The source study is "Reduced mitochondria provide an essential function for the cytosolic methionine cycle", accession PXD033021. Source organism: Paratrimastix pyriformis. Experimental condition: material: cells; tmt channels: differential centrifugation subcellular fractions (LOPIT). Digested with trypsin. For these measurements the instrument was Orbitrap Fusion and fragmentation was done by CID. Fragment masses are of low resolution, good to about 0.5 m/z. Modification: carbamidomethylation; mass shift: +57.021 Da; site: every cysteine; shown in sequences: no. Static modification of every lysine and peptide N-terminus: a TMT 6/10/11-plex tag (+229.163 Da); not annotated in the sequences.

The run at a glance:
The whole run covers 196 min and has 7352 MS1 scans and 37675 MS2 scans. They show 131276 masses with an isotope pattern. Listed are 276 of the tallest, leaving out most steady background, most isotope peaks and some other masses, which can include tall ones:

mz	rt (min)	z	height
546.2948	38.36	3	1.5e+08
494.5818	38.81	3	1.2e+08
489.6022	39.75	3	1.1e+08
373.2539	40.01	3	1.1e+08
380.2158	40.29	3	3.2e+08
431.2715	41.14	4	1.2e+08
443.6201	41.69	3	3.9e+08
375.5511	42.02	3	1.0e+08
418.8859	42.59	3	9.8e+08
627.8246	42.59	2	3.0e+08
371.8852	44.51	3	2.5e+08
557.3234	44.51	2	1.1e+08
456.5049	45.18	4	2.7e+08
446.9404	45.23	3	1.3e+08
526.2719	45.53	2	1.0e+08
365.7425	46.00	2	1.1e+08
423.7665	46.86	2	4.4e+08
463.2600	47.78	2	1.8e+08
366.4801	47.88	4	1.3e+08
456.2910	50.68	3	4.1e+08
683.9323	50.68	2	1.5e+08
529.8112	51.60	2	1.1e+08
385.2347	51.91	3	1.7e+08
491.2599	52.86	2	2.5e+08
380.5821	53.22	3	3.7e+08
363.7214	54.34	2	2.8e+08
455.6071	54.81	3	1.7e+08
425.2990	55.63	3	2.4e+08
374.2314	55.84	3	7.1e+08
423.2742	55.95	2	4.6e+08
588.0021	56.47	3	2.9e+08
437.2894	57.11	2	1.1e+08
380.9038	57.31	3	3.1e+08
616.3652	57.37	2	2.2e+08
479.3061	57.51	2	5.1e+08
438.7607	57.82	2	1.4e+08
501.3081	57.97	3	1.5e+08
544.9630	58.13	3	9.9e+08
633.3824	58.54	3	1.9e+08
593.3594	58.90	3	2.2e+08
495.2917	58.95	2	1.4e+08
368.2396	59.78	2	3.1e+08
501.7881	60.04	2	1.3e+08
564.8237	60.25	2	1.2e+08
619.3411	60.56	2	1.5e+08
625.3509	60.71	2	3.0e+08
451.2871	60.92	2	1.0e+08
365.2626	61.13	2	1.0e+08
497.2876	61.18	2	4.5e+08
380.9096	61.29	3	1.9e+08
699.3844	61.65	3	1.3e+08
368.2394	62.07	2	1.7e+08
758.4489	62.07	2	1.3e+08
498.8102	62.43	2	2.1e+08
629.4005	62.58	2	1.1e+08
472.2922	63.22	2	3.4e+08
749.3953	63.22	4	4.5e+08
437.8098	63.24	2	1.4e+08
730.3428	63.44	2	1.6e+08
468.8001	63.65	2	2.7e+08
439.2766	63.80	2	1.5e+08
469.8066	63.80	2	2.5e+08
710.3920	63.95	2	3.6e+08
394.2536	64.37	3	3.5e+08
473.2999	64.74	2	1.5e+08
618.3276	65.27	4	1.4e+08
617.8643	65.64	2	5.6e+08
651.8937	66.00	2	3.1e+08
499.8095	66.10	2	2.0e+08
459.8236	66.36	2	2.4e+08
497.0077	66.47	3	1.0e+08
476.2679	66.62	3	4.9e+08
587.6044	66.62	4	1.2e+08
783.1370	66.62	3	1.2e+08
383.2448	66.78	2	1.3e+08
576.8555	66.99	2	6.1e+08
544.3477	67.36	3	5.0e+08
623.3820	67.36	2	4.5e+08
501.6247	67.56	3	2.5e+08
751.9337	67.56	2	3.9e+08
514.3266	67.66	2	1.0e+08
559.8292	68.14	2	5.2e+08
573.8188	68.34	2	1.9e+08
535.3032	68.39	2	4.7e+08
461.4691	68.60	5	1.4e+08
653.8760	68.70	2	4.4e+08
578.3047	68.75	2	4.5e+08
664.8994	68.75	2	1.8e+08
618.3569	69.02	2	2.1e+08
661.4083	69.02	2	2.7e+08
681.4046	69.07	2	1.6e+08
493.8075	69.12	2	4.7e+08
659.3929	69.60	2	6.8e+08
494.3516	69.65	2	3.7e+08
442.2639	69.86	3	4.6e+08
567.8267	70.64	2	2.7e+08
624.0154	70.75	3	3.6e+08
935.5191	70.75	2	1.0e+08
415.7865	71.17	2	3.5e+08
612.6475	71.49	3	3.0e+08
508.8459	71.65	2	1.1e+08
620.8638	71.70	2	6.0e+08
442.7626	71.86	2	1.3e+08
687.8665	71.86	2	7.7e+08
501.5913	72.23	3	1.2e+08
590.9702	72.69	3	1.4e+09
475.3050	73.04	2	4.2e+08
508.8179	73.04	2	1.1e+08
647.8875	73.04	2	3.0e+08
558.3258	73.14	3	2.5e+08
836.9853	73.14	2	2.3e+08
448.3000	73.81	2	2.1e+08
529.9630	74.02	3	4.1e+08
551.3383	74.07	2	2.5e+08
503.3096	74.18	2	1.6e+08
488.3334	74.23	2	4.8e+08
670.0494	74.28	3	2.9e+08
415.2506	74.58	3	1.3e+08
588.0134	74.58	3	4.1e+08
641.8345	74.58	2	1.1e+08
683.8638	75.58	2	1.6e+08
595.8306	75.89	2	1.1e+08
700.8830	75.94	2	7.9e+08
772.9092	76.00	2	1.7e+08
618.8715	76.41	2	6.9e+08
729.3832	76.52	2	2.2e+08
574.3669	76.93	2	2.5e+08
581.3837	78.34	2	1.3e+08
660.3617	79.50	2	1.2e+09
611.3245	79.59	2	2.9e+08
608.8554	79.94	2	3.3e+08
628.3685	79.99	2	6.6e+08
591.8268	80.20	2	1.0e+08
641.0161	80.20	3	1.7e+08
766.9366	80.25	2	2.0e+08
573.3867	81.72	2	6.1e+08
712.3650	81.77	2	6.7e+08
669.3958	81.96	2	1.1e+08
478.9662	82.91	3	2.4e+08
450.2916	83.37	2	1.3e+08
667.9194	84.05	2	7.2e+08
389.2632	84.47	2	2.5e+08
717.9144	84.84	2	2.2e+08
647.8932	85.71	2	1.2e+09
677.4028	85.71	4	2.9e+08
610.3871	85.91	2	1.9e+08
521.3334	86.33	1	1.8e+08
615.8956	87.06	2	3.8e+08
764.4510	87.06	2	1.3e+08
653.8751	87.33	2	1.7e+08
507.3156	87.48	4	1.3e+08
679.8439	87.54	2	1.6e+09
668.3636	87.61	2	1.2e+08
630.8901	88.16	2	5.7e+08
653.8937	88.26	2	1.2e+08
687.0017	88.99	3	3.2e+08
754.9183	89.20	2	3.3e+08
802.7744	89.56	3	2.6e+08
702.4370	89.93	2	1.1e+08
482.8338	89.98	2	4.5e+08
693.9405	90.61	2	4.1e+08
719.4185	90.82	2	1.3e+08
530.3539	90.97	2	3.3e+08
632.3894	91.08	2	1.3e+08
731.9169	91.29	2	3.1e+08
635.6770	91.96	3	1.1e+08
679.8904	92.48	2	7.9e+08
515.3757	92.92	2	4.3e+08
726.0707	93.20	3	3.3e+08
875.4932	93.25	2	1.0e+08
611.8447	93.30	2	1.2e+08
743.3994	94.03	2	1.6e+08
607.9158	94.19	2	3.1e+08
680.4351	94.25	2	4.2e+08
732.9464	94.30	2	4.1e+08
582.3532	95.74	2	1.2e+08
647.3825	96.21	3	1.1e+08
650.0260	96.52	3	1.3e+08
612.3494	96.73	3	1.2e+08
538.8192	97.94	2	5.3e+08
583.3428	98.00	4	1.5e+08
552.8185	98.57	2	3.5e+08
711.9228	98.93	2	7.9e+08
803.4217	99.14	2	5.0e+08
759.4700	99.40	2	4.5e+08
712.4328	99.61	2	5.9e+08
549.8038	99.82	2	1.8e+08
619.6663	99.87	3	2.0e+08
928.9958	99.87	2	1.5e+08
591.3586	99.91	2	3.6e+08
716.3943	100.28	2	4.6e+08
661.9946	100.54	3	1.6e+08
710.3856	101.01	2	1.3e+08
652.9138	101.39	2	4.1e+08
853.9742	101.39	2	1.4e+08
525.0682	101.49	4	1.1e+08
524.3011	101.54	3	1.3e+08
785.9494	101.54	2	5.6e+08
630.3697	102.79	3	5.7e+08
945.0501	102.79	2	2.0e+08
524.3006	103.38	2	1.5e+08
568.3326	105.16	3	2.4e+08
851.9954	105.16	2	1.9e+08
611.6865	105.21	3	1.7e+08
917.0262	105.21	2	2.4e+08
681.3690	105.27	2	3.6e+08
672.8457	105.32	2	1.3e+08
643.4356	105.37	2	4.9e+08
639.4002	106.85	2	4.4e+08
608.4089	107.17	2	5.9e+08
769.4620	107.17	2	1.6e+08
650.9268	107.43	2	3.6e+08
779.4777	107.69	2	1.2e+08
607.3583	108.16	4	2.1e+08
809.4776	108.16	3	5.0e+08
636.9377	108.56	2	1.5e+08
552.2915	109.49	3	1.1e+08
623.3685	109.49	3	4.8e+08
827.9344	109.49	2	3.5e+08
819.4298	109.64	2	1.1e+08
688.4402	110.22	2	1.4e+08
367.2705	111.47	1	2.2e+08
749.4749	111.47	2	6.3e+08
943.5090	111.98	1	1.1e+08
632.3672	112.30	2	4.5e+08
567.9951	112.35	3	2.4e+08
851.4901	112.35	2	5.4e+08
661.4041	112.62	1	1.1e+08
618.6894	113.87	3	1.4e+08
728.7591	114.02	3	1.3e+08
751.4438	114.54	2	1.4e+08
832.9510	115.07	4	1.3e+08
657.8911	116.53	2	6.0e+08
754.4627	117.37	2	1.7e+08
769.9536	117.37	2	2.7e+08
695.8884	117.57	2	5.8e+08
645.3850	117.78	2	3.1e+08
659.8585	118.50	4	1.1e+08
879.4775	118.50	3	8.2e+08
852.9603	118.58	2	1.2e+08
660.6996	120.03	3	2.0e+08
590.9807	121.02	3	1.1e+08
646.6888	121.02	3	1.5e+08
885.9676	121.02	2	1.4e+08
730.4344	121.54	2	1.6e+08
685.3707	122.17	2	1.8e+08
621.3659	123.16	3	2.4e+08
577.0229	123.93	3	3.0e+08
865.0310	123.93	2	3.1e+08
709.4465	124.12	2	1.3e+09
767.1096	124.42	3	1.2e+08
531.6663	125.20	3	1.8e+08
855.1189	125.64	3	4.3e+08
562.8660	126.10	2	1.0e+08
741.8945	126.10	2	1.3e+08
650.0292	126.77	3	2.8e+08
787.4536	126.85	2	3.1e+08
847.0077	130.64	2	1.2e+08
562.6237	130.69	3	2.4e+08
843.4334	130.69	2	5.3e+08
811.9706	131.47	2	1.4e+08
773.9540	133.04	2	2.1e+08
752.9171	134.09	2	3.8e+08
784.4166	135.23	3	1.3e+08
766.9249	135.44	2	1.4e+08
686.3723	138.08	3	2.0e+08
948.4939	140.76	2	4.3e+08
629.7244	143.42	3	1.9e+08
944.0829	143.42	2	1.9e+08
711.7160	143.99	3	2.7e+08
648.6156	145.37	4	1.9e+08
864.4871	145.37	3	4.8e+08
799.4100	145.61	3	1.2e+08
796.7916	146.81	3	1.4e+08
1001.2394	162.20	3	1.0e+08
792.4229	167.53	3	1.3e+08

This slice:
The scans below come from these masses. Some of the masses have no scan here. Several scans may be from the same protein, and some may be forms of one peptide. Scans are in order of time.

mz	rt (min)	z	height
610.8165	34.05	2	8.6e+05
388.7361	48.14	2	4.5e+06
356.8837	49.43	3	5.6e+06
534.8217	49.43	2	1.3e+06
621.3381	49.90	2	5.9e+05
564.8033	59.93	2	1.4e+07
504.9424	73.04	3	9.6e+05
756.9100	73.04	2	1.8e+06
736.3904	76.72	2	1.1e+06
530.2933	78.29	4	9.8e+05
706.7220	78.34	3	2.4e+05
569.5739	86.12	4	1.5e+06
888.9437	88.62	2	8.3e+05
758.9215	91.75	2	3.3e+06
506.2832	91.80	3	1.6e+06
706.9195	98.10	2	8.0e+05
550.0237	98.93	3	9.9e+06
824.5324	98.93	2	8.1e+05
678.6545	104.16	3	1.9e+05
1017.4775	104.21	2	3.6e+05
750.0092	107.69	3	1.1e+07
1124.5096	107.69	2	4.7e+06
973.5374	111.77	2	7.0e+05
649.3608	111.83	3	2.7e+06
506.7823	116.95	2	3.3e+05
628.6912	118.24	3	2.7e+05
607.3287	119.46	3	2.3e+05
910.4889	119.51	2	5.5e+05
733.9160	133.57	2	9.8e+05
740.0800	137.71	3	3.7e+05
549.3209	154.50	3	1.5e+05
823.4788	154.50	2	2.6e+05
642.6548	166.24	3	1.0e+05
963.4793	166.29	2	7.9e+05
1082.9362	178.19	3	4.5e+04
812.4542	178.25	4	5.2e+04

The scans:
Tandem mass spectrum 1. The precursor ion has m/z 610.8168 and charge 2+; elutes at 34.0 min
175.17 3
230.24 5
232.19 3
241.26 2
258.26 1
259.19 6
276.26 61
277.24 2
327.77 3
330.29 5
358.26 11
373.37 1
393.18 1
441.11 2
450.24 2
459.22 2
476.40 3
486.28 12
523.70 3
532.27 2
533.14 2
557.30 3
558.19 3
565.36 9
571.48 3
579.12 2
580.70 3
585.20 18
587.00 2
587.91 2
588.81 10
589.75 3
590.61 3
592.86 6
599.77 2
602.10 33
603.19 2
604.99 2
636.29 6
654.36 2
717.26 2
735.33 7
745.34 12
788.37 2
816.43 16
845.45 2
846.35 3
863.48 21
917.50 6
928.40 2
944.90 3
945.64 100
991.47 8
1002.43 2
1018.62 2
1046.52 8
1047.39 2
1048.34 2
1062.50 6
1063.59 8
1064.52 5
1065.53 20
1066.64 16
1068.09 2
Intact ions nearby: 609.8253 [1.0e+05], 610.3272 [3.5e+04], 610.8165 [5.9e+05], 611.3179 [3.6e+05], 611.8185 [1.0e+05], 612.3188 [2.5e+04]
Plausible peptides: {"QQVCAETR": 0.99}
Source protein: Cullin 1 (PAPYR_2292, A0ABQ8UQZ9)
Fragment assignments: 175.17 y1; 259.19 y2-NH3; 276.26 y2; 330.29 a1; 358.26 b1; 476.40 y4; 486.28 b2; 557.30 a3; 585.20 b3; 602.10 parent-H2O^2; 636.29 y5; 735.33 y6; 745.34 b4; 816.43 b5; 846.35 y7-NH3; 863.48 y7; 917.50 a6; 945.64 b6; 1046.52 b7; 1047.39 b7 M+1

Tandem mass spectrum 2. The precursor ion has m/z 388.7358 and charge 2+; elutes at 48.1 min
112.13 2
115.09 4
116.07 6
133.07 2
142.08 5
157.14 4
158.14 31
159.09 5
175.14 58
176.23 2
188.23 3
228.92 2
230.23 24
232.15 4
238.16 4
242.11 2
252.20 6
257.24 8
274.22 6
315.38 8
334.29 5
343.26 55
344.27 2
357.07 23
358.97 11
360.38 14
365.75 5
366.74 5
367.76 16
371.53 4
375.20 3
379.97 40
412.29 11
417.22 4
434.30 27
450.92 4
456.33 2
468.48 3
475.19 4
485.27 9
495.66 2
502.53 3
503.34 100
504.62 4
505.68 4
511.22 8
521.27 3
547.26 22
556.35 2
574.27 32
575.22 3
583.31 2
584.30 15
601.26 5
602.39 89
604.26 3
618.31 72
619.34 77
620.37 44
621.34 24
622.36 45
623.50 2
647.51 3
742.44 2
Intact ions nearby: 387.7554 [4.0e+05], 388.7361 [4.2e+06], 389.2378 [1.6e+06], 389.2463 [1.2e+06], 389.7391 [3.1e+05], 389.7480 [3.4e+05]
Plausible peptides: not identified

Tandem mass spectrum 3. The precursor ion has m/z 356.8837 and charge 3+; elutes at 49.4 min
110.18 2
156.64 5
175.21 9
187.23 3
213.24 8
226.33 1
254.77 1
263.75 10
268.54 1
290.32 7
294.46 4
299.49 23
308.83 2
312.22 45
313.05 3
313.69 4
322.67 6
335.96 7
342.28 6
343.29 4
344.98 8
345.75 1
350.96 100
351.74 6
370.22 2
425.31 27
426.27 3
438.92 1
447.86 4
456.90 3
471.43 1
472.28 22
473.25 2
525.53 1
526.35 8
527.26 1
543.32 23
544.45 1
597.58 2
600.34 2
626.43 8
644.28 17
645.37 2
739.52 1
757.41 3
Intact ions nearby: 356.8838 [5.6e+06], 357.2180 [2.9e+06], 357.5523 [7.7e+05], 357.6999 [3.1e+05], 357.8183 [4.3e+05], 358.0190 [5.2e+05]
Plausible peptides: {"LEATIHR": 0.99}
Source protein: Cullin 1 (PAPYR_2292, A0ABQ8UQZ9)
Fragment assignments: 110.18 immonium H; 156.64 y2^2; 175.21 y1; 213.24 y3^2; 263.75 y4^2; 290.32 y5-H2O^2; 299.49 y5^2; 312.22 y2; 313.69 b4-H2O^2; 322.67 b4^2; 343.29 b1; 350.96 parent-H2O^3; 425.31 y3; 426.27 y3 M+1; 447.86 b6^2; 472.28 b2; 473.25 b2 M+1; 526.35 y4; 527.26 y4 M+1; 543.32 b3; 544.45 b3 M+1; 626.43 b4-H2O; 644.28 b4; 645.37 b4 M+1; 757.41 b5

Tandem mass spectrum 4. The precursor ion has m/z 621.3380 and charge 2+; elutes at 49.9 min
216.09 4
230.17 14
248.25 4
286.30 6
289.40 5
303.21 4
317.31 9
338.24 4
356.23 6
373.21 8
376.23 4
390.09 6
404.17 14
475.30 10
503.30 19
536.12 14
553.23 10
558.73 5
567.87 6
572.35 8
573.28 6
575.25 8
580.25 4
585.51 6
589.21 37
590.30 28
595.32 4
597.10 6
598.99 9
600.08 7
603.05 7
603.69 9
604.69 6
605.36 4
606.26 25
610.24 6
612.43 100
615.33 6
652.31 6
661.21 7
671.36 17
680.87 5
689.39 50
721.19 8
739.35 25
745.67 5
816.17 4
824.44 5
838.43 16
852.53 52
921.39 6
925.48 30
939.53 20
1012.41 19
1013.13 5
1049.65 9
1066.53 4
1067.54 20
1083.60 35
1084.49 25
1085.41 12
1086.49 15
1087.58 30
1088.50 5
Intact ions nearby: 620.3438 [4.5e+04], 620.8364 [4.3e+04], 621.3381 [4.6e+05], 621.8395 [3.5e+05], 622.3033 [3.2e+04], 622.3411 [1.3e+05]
Plausible peptides: {"SSVSVYSQR": 0.99}
Source protein: Uncharacterized protein (PAPYR_7714, A0ABQ8UJC3)
Fragment assignments: 303.21 y2; 317.31 b1; 373.21 y3-NH3; 376.23 a2; 390.09 y3; 404.17 b2; 475.30 a3; 503.30 b3; 553.23 y4; 572.35 b4-H2O; 612.43 parent-H2O^2; 652.31 y5; 671.36 b5-H2O; 689.39 b5; 739.35 y6; 824.44 a6; 838.43 y7; 852.53 b6; 921.39 b7-H2O; 925.48 y8; 939.53 b7; 1067.54 b8

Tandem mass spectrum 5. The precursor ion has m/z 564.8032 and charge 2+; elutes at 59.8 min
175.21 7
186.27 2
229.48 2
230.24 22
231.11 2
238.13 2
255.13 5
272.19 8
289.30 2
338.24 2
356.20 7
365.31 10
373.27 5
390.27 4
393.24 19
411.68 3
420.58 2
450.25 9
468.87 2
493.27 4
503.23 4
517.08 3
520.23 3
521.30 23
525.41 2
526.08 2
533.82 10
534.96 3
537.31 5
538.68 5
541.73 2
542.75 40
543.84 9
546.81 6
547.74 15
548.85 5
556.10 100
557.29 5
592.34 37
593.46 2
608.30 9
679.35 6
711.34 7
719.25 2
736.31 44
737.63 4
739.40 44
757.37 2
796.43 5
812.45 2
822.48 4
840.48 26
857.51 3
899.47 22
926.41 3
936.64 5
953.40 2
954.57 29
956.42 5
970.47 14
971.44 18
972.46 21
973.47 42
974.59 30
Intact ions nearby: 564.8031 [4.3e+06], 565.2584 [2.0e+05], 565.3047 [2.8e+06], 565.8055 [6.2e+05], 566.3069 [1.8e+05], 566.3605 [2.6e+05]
Plausible peptides: {"YGAAFTNR": 0.99}
Source protein: Cullin 1 (PAPYR_2292, A0ABQ8UQZ9)
Fragment assignments: 175.21 y1; 272.19 y2-NH3; 289.30 y2; 365.31 a1; 373.27 y3-NH3; 390.27 y3; 393.24 b1; 450.25 b2; 493.27 a3; 503.23 b3-H2O; 520.23 y4-NH3; 521.30 b3; 537.31 y4; 556.10 parent-H2O^2; 592.34 b4; 593.46 b4 M+1; 608.30 y5; 679.35 y6; 736.31 y7; 739.40 b5; 812.45 a6; 822.48 b6-H2O; 840.48 b6; 954.57 b7

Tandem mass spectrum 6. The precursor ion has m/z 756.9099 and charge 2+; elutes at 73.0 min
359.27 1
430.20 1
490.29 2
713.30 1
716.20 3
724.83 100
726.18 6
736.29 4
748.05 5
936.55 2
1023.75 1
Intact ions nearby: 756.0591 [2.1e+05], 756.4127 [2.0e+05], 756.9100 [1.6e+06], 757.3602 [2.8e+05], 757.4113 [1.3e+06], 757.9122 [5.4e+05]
Plausible peptides: {"EAM[Oxidation]AEFVNK": 0.90}
Source protein: Cullin 1 (PAPYR_2292, A0ABQ8UQZ9)
Fragment assignments: 430.20 b2; 490.29 y2; 736.29 y4; 748.05 parent-H2O^2

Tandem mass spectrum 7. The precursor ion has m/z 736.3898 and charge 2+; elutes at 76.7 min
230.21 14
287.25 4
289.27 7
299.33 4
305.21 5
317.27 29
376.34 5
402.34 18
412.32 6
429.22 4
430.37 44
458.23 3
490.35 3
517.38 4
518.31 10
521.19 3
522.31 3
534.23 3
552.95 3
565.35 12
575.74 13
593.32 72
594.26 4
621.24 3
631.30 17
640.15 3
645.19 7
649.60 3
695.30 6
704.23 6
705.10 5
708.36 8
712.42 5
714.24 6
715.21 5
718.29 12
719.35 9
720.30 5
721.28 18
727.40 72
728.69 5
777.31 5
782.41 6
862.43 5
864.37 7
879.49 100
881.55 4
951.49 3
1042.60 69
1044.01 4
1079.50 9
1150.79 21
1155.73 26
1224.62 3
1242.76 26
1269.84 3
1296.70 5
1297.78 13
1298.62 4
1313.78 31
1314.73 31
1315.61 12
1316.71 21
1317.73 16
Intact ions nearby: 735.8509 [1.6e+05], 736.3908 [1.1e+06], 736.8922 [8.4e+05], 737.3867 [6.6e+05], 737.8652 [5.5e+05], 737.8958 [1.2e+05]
Plausible peptides: {"SIYPSSSQAFR": 0.99}
Source protein: PSI domain-containing protein (PAPYR_631, A0ABQ8UW01)
Fragment assignments: 289.27 a1; 305.21 y2-NH3; 317.27 b1; 376.34 y3-NH3; 402.34 a2; 412.32 b2-H2O; 430.37 b2; 565.35 a3; 593.32 b3; 594.26 b3 M+1; 727.40 parent-H2O^2; 782.41 y7; 862.43 y8-NH3; 879.49 y8; 951.49 b7; 1042.60 y9; 1079.50 b8; 1150.79 b9; 1155.73 y10; 1269.84 a10; 1297.78 b10; 1298.62 b10 M+1

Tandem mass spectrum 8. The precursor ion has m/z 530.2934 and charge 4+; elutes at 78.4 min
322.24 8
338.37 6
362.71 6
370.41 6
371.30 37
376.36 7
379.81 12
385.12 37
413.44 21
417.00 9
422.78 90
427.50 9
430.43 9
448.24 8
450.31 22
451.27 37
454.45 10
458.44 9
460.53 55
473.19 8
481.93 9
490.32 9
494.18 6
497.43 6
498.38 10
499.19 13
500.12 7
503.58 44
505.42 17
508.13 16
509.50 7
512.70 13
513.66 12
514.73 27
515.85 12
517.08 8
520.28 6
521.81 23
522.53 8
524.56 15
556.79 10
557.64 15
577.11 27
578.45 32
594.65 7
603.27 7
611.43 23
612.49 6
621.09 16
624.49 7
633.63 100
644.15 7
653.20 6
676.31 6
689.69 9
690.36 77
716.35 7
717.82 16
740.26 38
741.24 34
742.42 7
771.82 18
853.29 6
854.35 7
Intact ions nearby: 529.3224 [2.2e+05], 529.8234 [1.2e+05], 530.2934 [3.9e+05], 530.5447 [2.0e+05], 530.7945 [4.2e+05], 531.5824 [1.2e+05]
Plausible peptides: {"KNHGEQLLECLYR": 0.95}
Source protein: Cullin 1 (PAPYR_2292, A0ABQ8UQZ9)
Fragment assignments: 338.37 y2; 385.12 b6^3; 422.78 b7^3; 427.50 y6^2; 448.24 b4^2; 451.27 y3; 460.53 b8^3; 503.58 b9^3; 577.11 b6^2; 611.43 y4; 633.63 b7^2; 690.36 b8^2; 740.26 y5; 853.29 y6

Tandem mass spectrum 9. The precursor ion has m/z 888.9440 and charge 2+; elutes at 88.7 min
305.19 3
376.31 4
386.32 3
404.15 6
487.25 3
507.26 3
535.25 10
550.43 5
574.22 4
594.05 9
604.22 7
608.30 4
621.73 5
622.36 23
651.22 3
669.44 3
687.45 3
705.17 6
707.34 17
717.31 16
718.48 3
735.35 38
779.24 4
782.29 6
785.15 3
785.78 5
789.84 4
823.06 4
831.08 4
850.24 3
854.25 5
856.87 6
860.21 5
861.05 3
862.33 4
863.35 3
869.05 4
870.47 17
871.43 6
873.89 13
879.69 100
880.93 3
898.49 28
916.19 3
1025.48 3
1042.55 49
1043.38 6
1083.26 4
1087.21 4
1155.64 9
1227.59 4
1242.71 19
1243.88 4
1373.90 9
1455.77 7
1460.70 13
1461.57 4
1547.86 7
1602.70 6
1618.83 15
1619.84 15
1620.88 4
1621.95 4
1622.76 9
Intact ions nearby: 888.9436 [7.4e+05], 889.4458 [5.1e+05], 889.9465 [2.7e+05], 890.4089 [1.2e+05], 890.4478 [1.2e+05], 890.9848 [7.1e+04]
Against scan 7, the neutral mass is about 305.11 Da heavier. Recurring here: that scan's y9 and y10. Shifted by that mass: that scan's b1 to 622.36 (b4 here), b2 to 735.35 (b5 here), b3 to 898.49 (b6 here), b9 to 1455.77 (b12 here), b10 to 1602.70 (b13 here).
Plausible peptides: {"SSMSIYPSSSQAFR": 0.99}
Source protein: PSI domain-containing protein (PAPYR_631, A0ABQ8UW01)
Fragment assignments: 305.19 y2-NH3; 386.32 b2-H2O; 404.15 b2; 507.26 a3; 535.25 b3; 608.30 y5; 622.36 b4; 687.45 y12^2; 707.34 a5; 717.31 b5-H2O; 718.48 b5-H2O M+1; 735.35 b5; 870.47 a6; 898.49 b6; 1025.48 y9-NH3; 1042.55 y9; 1043.38 y9 M+1; 1155.64 y10; 1242.71 y11; 1243.88 y11 M+1; 1373.90 y12; 1455.77 b12; 1460.70 y13; 1461.57 y13 M+1; 1602.70 b13

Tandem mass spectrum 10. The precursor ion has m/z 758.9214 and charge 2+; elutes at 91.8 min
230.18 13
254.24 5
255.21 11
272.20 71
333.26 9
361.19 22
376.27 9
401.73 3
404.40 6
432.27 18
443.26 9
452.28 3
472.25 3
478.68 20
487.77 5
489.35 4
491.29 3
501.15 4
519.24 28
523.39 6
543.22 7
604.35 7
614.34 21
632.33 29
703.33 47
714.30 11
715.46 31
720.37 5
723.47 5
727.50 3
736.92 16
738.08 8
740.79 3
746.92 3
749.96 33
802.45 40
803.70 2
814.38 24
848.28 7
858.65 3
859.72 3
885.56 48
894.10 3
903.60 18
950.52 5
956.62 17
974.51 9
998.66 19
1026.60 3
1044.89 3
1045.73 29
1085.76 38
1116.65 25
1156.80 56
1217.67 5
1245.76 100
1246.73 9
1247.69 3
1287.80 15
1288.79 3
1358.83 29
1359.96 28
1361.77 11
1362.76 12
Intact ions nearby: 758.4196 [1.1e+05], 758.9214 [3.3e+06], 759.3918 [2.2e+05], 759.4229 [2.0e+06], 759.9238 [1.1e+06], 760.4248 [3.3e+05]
Plausible peptides: {"MASLAVTAAAEPR": 0.99}
Source protein: PSI domain-containing protein (PAPYR_631, A0ABQ8UW01)
Fragment assignments: 254.24 y2-H2O; 255.21 y2-NH3; 272.20 y2; 333.26 a1; 361.19 b1; 404.40 a2; 432.27 b2; 443.26 y9^2; 472.25 y4; 491.29 a3; 501.15 b3-H2O; 519.24 b3; 543.22 y5; 604.35 a4; 614.34 y6 or b4-H2O; 632.33 b4; 703.33 b5; 715.46 y7; 749.96 parent-H2O^2; 802.45 b6; 814.38 y8; 885.56 y9; 903.60 b7; 956.62 b8-H2O; 974.51 b8; 998.66 y10; 1045.73 b9; 1085.76 y11; 1116.65 b10; 1156.80 y12; 1217.67 a11; 1245.76 b11; 1246.73 b11 M+1

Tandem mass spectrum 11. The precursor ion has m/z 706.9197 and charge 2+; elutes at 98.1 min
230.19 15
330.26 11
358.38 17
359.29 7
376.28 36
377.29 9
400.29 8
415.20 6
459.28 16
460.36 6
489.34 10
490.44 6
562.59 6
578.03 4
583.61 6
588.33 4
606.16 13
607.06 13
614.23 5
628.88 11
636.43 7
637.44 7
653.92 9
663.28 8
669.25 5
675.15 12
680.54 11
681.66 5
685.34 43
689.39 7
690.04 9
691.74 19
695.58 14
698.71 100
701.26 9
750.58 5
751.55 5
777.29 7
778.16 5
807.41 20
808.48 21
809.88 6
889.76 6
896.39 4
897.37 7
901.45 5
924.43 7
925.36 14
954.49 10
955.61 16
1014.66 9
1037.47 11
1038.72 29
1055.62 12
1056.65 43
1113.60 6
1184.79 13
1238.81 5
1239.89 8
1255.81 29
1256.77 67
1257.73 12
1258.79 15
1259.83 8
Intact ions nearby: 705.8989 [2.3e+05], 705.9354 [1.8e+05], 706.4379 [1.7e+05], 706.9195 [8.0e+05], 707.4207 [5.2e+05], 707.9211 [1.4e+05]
Plausible peptides: {"QTFGNFIK": 0.99}
Source protein: Uncharacterized protein (PAPYR_1518, A0ABQ8USN5)
Fragment assignments: 330.26 a1; 358.38 b1; 376.28 y1; 377.29 y1 M+1; 459.28 b2; 460.36 b2 M+1; 489.34 y2; 588.33 b3-H2O; 636.43 y3; 663.28 b4; 750.58 y4; 777.29 b5; 807.41 y5; 924.43 b6; 954.49 y6; 1037.47 b7; 1055.62 y7

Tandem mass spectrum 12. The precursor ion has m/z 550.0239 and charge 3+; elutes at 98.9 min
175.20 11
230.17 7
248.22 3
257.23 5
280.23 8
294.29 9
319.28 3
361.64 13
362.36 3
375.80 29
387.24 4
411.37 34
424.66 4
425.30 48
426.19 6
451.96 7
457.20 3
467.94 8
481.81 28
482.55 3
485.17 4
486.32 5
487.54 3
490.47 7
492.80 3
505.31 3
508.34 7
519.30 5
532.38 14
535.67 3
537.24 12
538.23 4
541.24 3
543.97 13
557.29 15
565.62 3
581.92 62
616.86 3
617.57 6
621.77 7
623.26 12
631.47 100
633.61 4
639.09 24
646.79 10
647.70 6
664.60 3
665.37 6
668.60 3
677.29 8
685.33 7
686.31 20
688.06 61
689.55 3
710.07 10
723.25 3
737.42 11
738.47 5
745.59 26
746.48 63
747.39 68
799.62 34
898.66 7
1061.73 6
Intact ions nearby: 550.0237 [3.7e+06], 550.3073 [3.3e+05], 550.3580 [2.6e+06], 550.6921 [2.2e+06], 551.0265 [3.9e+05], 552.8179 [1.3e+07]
Plausible peptides: {"KYVIEAVIVR": 0.99}
Source protein: Cullin 1 (PAPYR_2292, A0ABQ8UQZ9)
Fragment assignments: 175.20 y1; 257.23 y2-NH3; 294.29 b1^2; 375.80 b2^2; 387.24 y3; 425.30 b3^2; 481.81 b4^2; 486.32 y4; 557.29 y5; 581.92 b6^2; 631.47 b7^2; 686.31 y6; 688.06 b8^2; 737.42 b9^2; 799.62 y7; 898.66 y8; 1061.73 y9

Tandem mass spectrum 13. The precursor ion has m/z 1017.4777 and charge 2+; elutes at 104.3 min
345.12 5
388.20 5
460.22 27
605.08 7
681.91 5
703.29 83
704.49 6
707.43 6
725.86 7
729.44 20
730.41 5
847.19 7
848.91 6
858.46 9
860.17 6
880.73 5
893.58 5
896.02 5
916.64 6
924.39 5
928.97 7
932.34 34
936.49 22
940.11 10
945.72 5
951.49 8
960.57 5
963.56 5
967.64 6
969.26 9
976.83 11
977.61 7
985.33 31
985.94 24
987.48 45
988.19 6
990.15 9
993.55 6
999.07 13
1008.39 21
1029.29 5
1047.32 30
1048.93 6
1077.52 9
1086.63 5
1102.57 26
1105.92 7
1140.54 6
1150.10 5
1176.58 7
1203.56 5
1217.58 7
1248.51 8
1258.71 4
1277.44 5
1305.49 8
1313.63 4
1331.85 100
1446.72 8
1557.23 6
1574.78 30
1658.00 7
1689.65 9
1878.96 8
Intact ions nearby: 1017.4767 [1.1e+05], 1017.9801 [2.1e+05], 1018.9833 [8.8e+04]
Plausible peptides: {"DDGADGGDDEEGASLLLR": 0.99}
Source protein: Uncharacterized protein (PAPYR_6965, A0ABQ8UGI2)
Fragment assignments: 345.12 b1; 460.22 b2; 703.29 b5; 704.49 b5 M+1; 729.44 y7; 730.41 y7 M+1; 858.46 y8; 932.34 b8; 987.48 y9; 1008.39 parent-H2O^2; 1029.29 b9-H2O; 1047.32 b9; 1102.57 y10; 1176.58 b10; 1217.58 y11; 1277.44 a11; 1305.49 b11; 1313.63 y13-H2O; 1331.85 y13; 1446.72 y14; 1574.78 y16; 1689.65 y17

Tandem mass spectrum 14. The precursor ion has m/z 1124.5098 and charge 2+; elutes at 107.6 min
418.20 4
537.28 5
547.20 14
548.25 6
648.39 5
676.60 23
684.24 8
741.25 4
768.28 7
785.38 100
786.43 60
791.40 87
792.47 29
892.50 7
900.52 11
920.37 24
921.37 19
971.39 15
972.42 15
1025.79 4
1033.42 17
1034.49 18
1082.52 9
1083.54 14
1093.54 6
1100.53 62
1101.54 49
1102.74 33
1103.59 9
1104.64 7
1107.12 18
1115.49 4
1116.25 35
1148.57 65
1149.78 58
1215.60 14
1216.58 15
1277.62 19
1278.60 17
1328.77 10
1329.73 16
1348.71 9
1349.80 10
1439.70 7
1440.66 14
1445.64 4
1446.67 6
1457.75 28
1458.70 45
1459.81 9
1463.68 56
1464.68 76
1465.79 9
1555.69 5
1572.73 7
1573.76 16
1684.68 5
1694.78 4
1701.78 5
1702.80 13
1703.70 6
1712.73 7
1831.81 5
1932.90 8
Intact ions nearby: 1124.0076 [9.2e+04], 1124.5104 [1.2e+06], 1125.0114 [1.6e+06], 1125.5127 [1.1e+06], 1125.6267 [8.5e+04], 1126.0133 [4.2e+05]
Plausible peptides: {"STEEDEIDEADTFTFNR": 0.99}
Source protein: Cullin 1 (PAPYR_2292, A0ABQ8UQZ9)
Fragment assignments: 537.28 y4; 547.20 b3; 548.25 b3 M+1; 648.39 a4; 684.24 y5; 768.28 y6-NH3; 785.38 y6; 786.43 y6 M+1; 791.40 b5; 792.47 b5 M+1; 892.50 a6; 900.52 y7; 920.37 b6; 971.39 y8; 1033.42 b7; 1082.52 y9-H2O; 1083.54 y9-NH3; 1100.53 y9; 1101.54 y9 M+1; 1115.49 parent-H2O^2; 1148.57 b8; 1215.60 y10; 1277.62 b9; 1278.60 b9 M+1; 1328.77 y11; 1348.71 b10; 1439.70 y12-H2O; 1440.66 y12-NH3; 1445.64 b11-H2O; 1446.67 b11-NH3; 1457.75 y12; 1463.68 b11; 1555.69 y13-NH3; 1572.73 y13; 1684.68 y14-NH3; 1694.78 b13-NH3; 1701.78 y14

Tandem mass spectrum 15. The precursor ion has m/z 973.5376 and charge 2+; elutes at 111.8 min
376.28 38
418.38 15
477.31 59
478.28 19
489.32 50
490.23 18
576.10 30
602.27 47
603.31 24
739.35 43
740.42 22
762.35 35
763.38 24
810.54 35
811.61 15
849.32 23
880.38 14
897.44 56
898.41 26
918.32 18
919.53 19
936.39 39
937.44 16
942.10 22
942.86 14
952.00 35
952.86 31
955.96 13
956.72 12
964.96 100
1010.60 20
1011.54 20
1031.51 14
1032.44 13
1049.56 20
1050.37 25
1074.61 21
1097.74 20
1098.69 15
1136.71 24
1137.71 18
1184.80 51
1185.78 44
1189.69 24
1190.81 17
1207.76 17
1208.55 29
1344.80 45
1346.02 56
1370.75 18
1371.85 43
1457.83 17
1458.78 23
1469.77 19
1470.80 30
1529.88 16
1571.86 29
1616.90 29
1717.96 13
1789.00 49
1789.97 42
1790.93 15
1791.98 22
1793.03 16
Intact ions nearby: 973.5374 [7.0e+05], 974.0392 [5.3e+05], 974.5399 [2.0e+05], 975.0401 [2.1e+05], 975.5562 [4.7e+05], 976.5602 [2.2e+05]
Plausible peptides: {"TSALCSSLSAYVTK": 0.99}
Source protein: PSI domain-containing protein (PAPYR_631, A0ABQ8UW01)
Fragment assignments: 376.28 y1; 418.38 b2; 477.31 y2; 478.28 y2 M+1; 489.32 b3; 490.23 b3 M+1; 602.27 b4; 603.31 b4 M+1; 739.35 y4; 740.42 y4 M+1; 762.35 b5; 810.54 y5; 811.61 y5 M+1; 849.32 b6; 880.38 y6-NH3; 897.44 y6; 898.41 y6 M+1; 918.32 b7-H2O; 936.39 b7; 937.44 b7 M+1; 964.96 parent-H2O^2; 1010.60 y7; 1031.51 b8-H2O; 1049.56 b8; 1097.74 y8; 1098.69 y8 M+1; 1136.71 b9; 1137.71 b9 M+1; 1184.80 y9; 1185.78 y9 M+1; 1189.69 b10-H2O; 1190.81 b10-H2O M+1; 1207.76 b10; 1344.80 y10; 1370.75 b11; 1457.83 y11; 1469.77 b12

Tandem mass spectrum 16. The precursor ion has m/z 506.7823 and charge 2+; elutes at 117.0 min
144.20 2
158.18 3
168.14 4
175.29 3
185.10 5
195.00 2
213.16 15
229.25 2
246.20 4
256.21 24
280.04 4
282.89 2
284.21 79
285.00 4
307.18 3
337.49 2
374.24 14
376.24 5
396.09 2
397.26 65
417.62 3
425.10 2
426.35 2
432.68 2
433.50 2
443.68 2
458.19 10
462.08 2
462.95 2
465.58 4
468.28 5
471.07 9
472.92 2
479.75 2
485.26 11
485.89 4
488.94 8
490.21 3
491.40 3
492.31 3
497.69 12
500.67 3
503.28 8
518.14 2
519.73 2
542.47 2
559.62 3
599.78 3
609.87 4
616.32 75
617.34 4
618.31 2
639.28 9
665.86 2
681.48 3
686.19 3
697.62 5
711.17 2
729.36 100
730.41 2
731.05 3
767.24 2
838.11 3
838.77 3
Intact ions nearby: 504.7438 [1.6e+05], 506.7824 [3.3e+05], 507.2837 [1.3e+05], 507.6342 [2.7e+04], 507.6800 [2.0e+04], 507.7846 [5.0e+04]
Plausible peptides: unidentified

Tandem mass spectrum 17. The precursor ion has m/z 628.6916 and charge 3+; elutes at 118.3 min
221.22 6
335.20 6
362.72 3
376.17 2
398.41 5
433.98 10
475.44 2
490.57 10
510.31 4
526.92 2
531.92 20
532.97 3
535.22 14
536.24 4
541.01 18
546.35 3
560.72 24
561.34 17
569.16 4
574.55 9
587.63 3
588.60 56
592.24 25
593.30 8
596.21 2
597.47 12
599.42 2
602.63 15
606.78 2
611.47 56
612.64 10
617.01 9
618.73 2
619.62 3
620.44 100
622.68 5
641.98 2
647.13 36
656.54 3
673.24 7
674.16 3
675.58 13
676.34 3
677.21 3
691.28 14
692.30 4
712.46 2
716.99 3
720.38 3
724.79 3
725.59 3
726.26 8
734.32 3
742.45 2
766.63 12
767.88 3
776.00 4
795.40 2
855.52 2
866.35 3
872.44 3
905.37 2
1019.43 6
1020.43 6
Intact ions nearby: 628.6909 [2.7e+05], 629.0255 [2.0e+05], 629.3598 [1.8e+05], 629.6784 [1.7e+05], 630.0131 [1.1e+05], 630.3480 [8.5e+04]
Plausible peptides: {"TPAPAGAALTLVGTVCR": 0.90}
Source protein: Uncharacterized protein (PAPYR_6965, A0ABQ8UGI2)
Fragment assignments: 335.20 y2; 433.98 b8^2 or y3; 490.57 b9^2; 531.92 b10-H2O^2; 535.22 y4; 536.24 y4 M+1; 541.01 b10^2; 588.60 b11-H2O^2; 592.24 y5; 593.30 y5 M+1; 596.21 b4; 597.47 b11^2; 647.13 b12^2; 675.58 b13^2; 691.28 y6; 692.30 y6 M+1; 726.26 b14^2; 766.63 b15-H2O^2; 795.40 b7; 855.52 b16^2; 866.35 b8; 905.37 y8

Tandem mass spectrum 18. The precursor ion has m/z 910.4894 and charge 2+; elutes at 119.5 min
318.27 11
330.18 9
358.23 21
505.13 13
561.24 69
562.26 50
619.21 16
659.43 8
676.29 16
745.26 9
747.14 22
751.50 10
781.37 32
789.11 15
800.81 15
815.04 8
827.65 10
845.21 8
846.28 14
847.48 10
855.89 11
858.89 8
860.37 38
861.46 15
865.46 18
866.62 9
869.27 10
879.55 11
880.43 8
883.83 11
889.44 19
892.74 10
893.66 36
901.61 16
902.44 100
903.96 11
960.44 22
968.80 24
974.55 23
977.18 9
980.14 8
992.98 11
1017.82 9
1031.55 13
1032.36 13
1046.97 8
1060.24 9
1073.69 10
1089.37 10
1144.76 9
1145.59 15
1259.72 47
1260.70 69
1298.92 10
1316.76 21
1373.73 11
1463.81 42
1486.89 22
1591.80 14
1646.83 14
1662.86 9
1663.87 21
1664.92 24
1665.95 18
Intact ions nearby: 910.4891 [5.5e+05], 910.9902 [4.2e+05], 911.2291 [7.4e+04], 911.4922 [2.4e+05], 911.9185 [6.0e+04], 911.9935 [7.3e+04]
Plausible peptides: {"QFNQINGLDLICR": 0.99}
Source protein: Serine/threonine-protein phosphatase (PAPYR_5703, A0ABQ8UMD8)
Fragment assignments: 330.18 a1; 358.23 b1; 505.13 b2; 561.24 y4; 619.21 b3; 659.43 y5-NH3; 676.29 y5; 747.14 b4; 846.28 y7; 860.37 b5; 861.46 b5 M+1; 901.61 parent-H2O^2; 902.44 parent-NH3^2; 960.44 y8; 974.55 b6; 1031.55 b7; 1073.69 y9; 1144.76 b8; 1259.72 b9

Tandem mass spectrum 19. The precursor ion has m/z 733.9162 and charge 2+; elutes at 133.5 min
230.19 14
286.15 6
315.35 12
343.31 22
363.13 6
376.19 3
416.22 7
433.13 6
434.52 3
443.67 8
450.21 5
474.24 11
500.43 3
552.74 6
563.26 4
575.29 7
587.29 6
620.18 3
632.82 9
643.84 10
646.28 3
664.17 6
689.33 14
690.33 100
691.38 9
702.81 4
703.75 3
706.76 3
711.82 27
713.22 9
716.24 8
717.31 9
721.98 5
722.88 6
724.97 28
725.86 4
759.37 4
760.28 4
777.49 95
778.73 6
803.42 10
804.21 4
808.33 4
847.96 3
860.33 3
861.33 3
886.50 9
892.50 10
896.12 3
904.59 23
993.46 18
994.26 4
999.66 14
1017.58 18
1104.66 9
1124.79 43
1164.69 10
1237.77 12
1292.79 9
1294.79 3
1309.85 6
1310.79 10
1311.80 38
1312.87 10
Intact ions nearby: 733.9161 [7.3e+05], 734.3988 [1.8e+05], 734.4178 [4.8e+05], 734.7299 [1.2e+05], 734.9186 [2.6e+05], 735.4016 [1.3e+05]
Plausible peptides: {"LMTDLTLFQR": 0.99}
Source protein: Uncharacterized protein (PAPYR_3305, A0ABQ8UM96)
Fragment assignments: 286.15 y2-NH3; 315.35 a1; 343.31 b1; 433.13 y3-NH3; 450.21 y3; 474.24 b2; 563.26 y4; 575.29 b3; 646.28 y5-H2O; 690.33 b4; 691.38 b4 M+1; 724.97 parent-H2O^2; 759.37 y6-H2O; 777.49 y6; 803.42 b5; 886.50 b6-H2O; 892.50 y7; 904.59 b6; 993.46 y8; 994.26 y8 M+1; 999.66 b7-H2O; 1017.58 b7; 1124.79 y9; 1164.69 b8; 1292.79 b9

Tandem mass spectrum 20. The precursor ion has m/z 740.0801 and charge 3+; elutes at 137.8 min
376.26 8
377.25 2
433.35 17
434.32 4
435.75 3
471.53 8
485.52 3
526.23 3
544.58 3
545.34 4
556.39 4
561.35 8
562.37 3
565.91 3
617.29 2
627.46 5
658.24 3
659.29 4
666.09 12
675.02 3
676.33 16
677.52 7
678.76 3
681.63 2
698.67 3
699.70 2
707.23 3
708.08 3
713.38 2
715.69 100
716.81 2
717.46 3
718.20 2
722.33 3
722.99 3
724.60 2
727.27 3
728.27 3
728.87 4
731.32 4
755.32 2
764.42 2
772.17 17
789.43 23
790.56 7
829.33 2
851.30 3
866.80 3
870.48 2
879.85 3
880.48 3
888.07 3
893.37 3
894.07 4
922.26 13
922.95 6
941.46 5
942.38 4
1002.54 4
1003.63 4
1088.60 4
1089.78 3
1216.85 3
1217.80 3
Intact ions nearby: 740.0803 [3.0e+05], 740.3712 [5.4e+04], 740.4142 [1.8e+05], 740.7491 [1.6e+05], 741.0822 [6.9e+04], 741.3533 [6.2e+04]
Plausible peptides: {"IAAAAQDAFQNVLDQGK": 0.99}
Source protein: Uncharacterized protein (PAPYR_7714, A0ABQ8UJC3)
Fragment assignments: 376.26 y1; 377.25 y1 M+1; 433.35 y2; 434.32 y2 M+1; 471.53 b8^2; 556.39 b4; 561.35 y3; 562.37 y3 M+1; 565.91 y8^2; 627.46 b5; 666.09 b11^2 or y10-H2O^2; 675.02 y10^2; 676.33 y4; 677.52 y4 M+1; 715.69 b12^2; 772.17 b13^2; 789.43 y5; 790.56 y5 M+1; 922.26 b16^2; 941.46 b8; 1002.54 y7; 1088.60 b9; 1089.78 b9 M+1

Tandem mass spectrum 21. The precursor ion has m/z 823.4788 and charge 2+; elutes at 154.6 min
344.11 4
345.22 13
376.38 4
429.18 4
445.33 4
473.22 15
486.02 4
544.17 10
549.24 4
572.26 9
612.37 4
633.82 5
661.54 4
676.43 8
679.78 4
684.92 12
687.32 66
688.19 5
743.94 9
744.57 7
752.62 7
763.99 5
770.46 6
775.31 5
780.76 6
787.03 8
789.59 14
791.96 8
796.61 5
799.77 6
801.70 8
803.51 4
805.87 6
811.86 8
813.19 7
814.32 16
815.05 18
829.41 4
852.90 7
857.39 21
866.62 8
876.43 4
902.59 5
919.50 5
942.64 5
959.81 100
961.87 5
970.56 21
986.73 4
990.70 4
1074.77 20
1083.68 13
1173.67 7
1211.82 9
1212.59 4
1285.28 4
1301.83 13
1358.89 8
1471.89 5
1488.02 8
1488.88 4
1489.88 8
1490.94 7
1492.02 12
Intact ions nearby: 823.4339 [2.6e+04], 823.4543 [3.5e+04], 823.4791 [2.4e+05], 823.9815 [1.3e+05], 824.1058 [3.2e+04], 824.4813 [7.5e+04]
Plausible peptides: {"DQVN[Deamidated]GIILQFIR": 0.99}
Source protein: Cullin 1 (PAPYR_2292, A0ABQ8UQZ9)
Fragment assignments: 345.22 b1; 445.33 a2; 473.22 b2; 544.17 a3; 572.26 b3; 676.43 y5; 687.32 b4; 688.19 b4 M+1; 744.57 b5; 789.59 y6; 814.32 parent-H2O^2; 857.39 b6; 902.59 y7; 959.81 y8; 970.56 b7; 1074.77 y9; 1083.68 b8; 1173.67 y10; 1211.82 b9; 1301.83 y11; 1358.89 b10; 1471.89 b11

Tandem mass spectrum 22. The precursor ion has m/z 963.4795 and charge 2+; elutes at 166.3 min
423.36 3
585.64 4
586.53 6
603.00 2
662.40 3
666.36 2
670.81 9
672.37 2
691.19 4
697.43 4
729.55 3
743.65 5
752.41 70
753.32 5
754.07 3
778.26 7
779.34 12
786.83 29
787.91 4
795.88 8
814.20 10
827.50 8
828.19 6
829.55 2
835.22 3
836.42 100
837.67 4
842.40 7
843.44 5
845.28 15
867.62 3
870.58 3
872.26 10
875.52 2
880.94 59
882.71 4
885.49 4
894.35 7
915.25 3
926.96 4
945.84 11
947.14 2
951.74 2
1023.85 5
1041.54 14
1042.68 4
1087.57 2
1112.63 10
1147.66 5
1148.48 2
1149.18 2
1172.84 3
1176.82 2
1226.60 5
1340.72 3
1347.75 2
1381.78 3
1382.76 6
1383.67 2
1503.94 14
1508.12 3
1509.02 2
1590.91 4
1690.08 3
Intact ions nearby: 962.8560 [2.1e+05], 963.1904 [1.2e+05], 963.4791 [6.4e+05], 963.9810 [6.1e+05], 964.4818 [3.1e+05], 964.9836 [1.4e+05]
Plausible peptides: {"TFTSLDFANNYSVAF": 0.99}
Source protein: Cullin 1 (PAPYR_2292, A0ABQ8UQZ9)
Fragment assignments: 423.36 y4; 666.36 b4; 779.34 b5; 814.20 y7; 885.49 y8; 894.35 b6; 1041.54 b7; 1042.68 b7 M+1; 1112.63 b8; 1147.66 y10; 1148.48 y10 M+1; 1226.60 b9; 1340.72 b10; 1347.75 y12; 1503.94 b11; 1590.91 b12

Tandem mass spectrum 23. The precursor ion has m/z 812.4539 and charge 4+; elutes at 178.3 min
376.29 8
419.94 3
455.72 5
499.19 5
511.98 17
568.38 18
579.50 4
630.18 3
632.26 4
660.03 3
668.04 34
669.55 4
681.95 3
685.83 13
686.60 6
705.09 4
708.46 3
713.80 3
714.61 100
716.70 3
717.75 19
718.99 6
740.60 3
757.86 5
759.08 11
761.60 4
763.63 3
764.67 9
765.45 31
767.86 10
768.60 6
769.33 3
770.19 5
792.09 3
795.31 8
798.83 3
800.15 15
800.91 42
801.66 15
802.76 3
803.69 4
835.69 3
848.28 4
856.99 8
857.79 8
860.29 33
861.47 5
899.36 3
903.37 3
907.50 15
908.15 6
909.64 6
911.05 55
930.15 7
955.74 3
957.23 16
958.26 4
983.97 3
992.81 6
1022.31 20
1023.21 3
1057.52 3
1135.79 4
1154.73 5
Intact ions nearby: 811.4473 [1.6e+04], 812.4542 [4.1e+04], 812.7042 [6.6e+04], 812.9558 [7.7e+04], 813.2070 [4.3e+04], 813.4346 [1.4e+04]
Plausible peptides: {"LGVPLEALLQAVTLATGPADTETGERPAAR": 0.90}
Source protein: Uncharacterized protein (PAPYR_6965, A0ABQ8UGI2)
Fragment assignments: 499.19 b3; 685.83 y13^2; 714.61 y14^2; 764.67 y15^2; 767.86 b13^2; 800.15 y16^2; 860.29 b15^2; 907.50 y18^2; 911.05 b16^2; 957.23 y19^2; 1022.31 b8; 1023.21 b8 M+1

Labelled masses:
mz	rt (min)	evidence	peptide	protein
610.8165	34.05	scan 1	QQVCAETR	Cullin 1 (A0ABQ8UQZ9)
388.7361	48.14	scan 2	not assigned	-
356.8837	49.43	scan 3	LEATIHR	Cullin 1 (A0ABQ8UQZ9)
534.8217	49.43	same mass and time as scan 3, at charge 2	LEATIHR	Cullin 1 (A0ABQ8UQZ9)
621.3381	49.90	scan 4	SSVSVYSQR	Uncharacterized protein (A0ABQ8UJC3)
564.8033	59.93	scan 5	YGAAFTNR	Cullin 1 (A0ABQ8UQZ9)
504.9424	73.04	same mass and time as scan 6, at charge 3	EAM[Oxidation]AEFVNK	Cullin 1 (A0ABQ8UQZ9)
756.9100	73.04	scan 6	EAM[Oxidation]AEFVNK	Cullin 1 (A0ABQ8UQZ9)
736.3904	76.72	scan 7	SIYPSSSQAFR	PSI domain-containing protein (A0ABQ8UW01)
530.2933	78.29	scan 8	KNHGEQLLECLYR	Cullin 1 (A0ABQ8UQZ9)
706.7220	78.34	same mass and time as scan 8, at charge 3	KNHGEQLLECLYR	Cullin 1 (A0ABQ8UQZ9)
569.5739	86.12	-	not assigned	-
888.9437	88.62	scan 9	SSMSIYPSSSQAFR	PSI domain-containing protein (A0ABQ8UW01)
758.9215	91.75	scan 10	MASLAVTAAAEPR	PSI domain-containing protein (A0ABQ8UW01)
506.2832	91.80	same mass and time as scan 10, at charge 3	MASLAVTAAAEPR	PSI domain-containing protein (A0ABQ8UW01)
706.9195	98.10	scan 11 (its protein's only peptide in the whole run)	QTFGNFIK	Uncharacterized protein (A0ABQ8USN5) (rests on one peptide)
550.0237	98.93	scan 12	KYVIEAVIVR	Cullin 1 (A0ABQ8UQZ9)
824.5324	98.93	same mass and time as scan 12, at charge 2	KYVIEAVIVR	Cullin 1 (A0ABQ8UQZ9)
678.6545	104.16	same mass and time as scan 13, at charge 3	DDGADGGDDEEGASLLLR	Uncharacterized protein (A0ABQ8UGI2)
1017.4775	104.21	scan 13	DDGADGGDDEEGASLLLR	Uncharacterized protein (A0ABQ8UGI2)
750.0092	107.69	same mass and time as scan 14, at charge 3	STEEDEIDEADTFTFNR	Cullin 1 (A0ABQ8UQZ9)
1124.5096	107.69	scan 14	STEEDEIDEADTFTFNR	Cullin 1 (A0ABQ8UQZ9)
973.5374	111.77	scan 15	TSALCSSLSAYVTK	PSI domain-containing protein (A0ABQ8UW01)
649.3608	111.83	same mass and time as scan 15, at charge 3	TSALCSSLSAYVTK	PSI domain-containing protein (A0ABQ8UW01)
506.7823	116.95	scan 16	not assigned	-
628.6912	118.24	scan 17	TPAPAGAALTLVGTVCR	Uncharacterized protein (A0ABQ8UGI2)
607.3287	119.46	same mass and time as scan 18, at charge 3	QFNQINGLDLICR	Serine/threonine-protein phosphatase (A0ABQ8UMD8)
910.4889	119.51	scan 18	QFNQINGLDLICR	Serine/threonine-protein phosphatase (A0ABQ8UMD8)
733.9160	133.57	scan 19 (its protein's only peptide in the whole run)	LMTDLTLFQR	Uncharacterized protein (A0ABQ8UM96) (rests on one peptide)
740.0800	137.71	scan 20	IAAAAQDAFQNVLDQGK	Uncharacterized protein (A0ABQ8UJC3)
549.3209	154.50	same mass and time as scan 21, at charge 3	DQVN[Deamidated]GIILQFIR	Cullin 1 (A0ABQ8UQZ9)
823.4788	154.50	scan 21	DQVN[Deamidated]GIILQFIR	Cullin 1 (A0ABQ8UQZ9)
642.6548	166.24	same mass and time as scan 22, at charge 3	TFTSLDFANNYSVAF	Cullin 1 (A0ABQ8UQZ9)
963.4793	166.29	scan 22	TFTSLDFANNYSVAF	Cullin 1 (A0ABQ8UQZ9)
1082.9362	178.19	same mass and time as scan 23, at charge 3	LGVPLEALLQAVTLATGPADTETGERPAAR	Uncharacterized protein (A0ABQ8UGI2)
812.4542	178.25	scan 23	LGVPLEALLQAVTLATGPADTETGERPAAR	Uncharacterized protein (A0ABQ8UGI2)

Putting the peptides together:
- Scans 1, 3, 5, 6, 8, 12, 14, 21 and 22: 9 peptides of Cullin 1 (PAPYR_2292, A0ABQ8UQZ9). These scans cover residues 61-67, 79-93, 128-140, 200-211, 417-425, 510-517, 641-648, 673-689 and 723-732 of its 790 residues.
- Scans 4 and 20: 2 peptides of Uncharacterized protein (PAPYR_7714, A0ABQ8UJC3). These scans cover residues 88-96 and 141-157 of its 216 residues.
- Scans 7, 9, 10 and 15: 4 peptides of PSI domain-containing protein (PAPYR_631, A0ABQ8UW01). These scans cover residues 36-63 and 405-417 of its 587 residues.
- Scans 13, 17 and 23: 3 peptides of Uncharacterized protein (PAPYR_6965, A0ABQ8UGI2). These scans cover residues 1341-1357, 1399-1416 and 1873-1902 of its 2482 residues.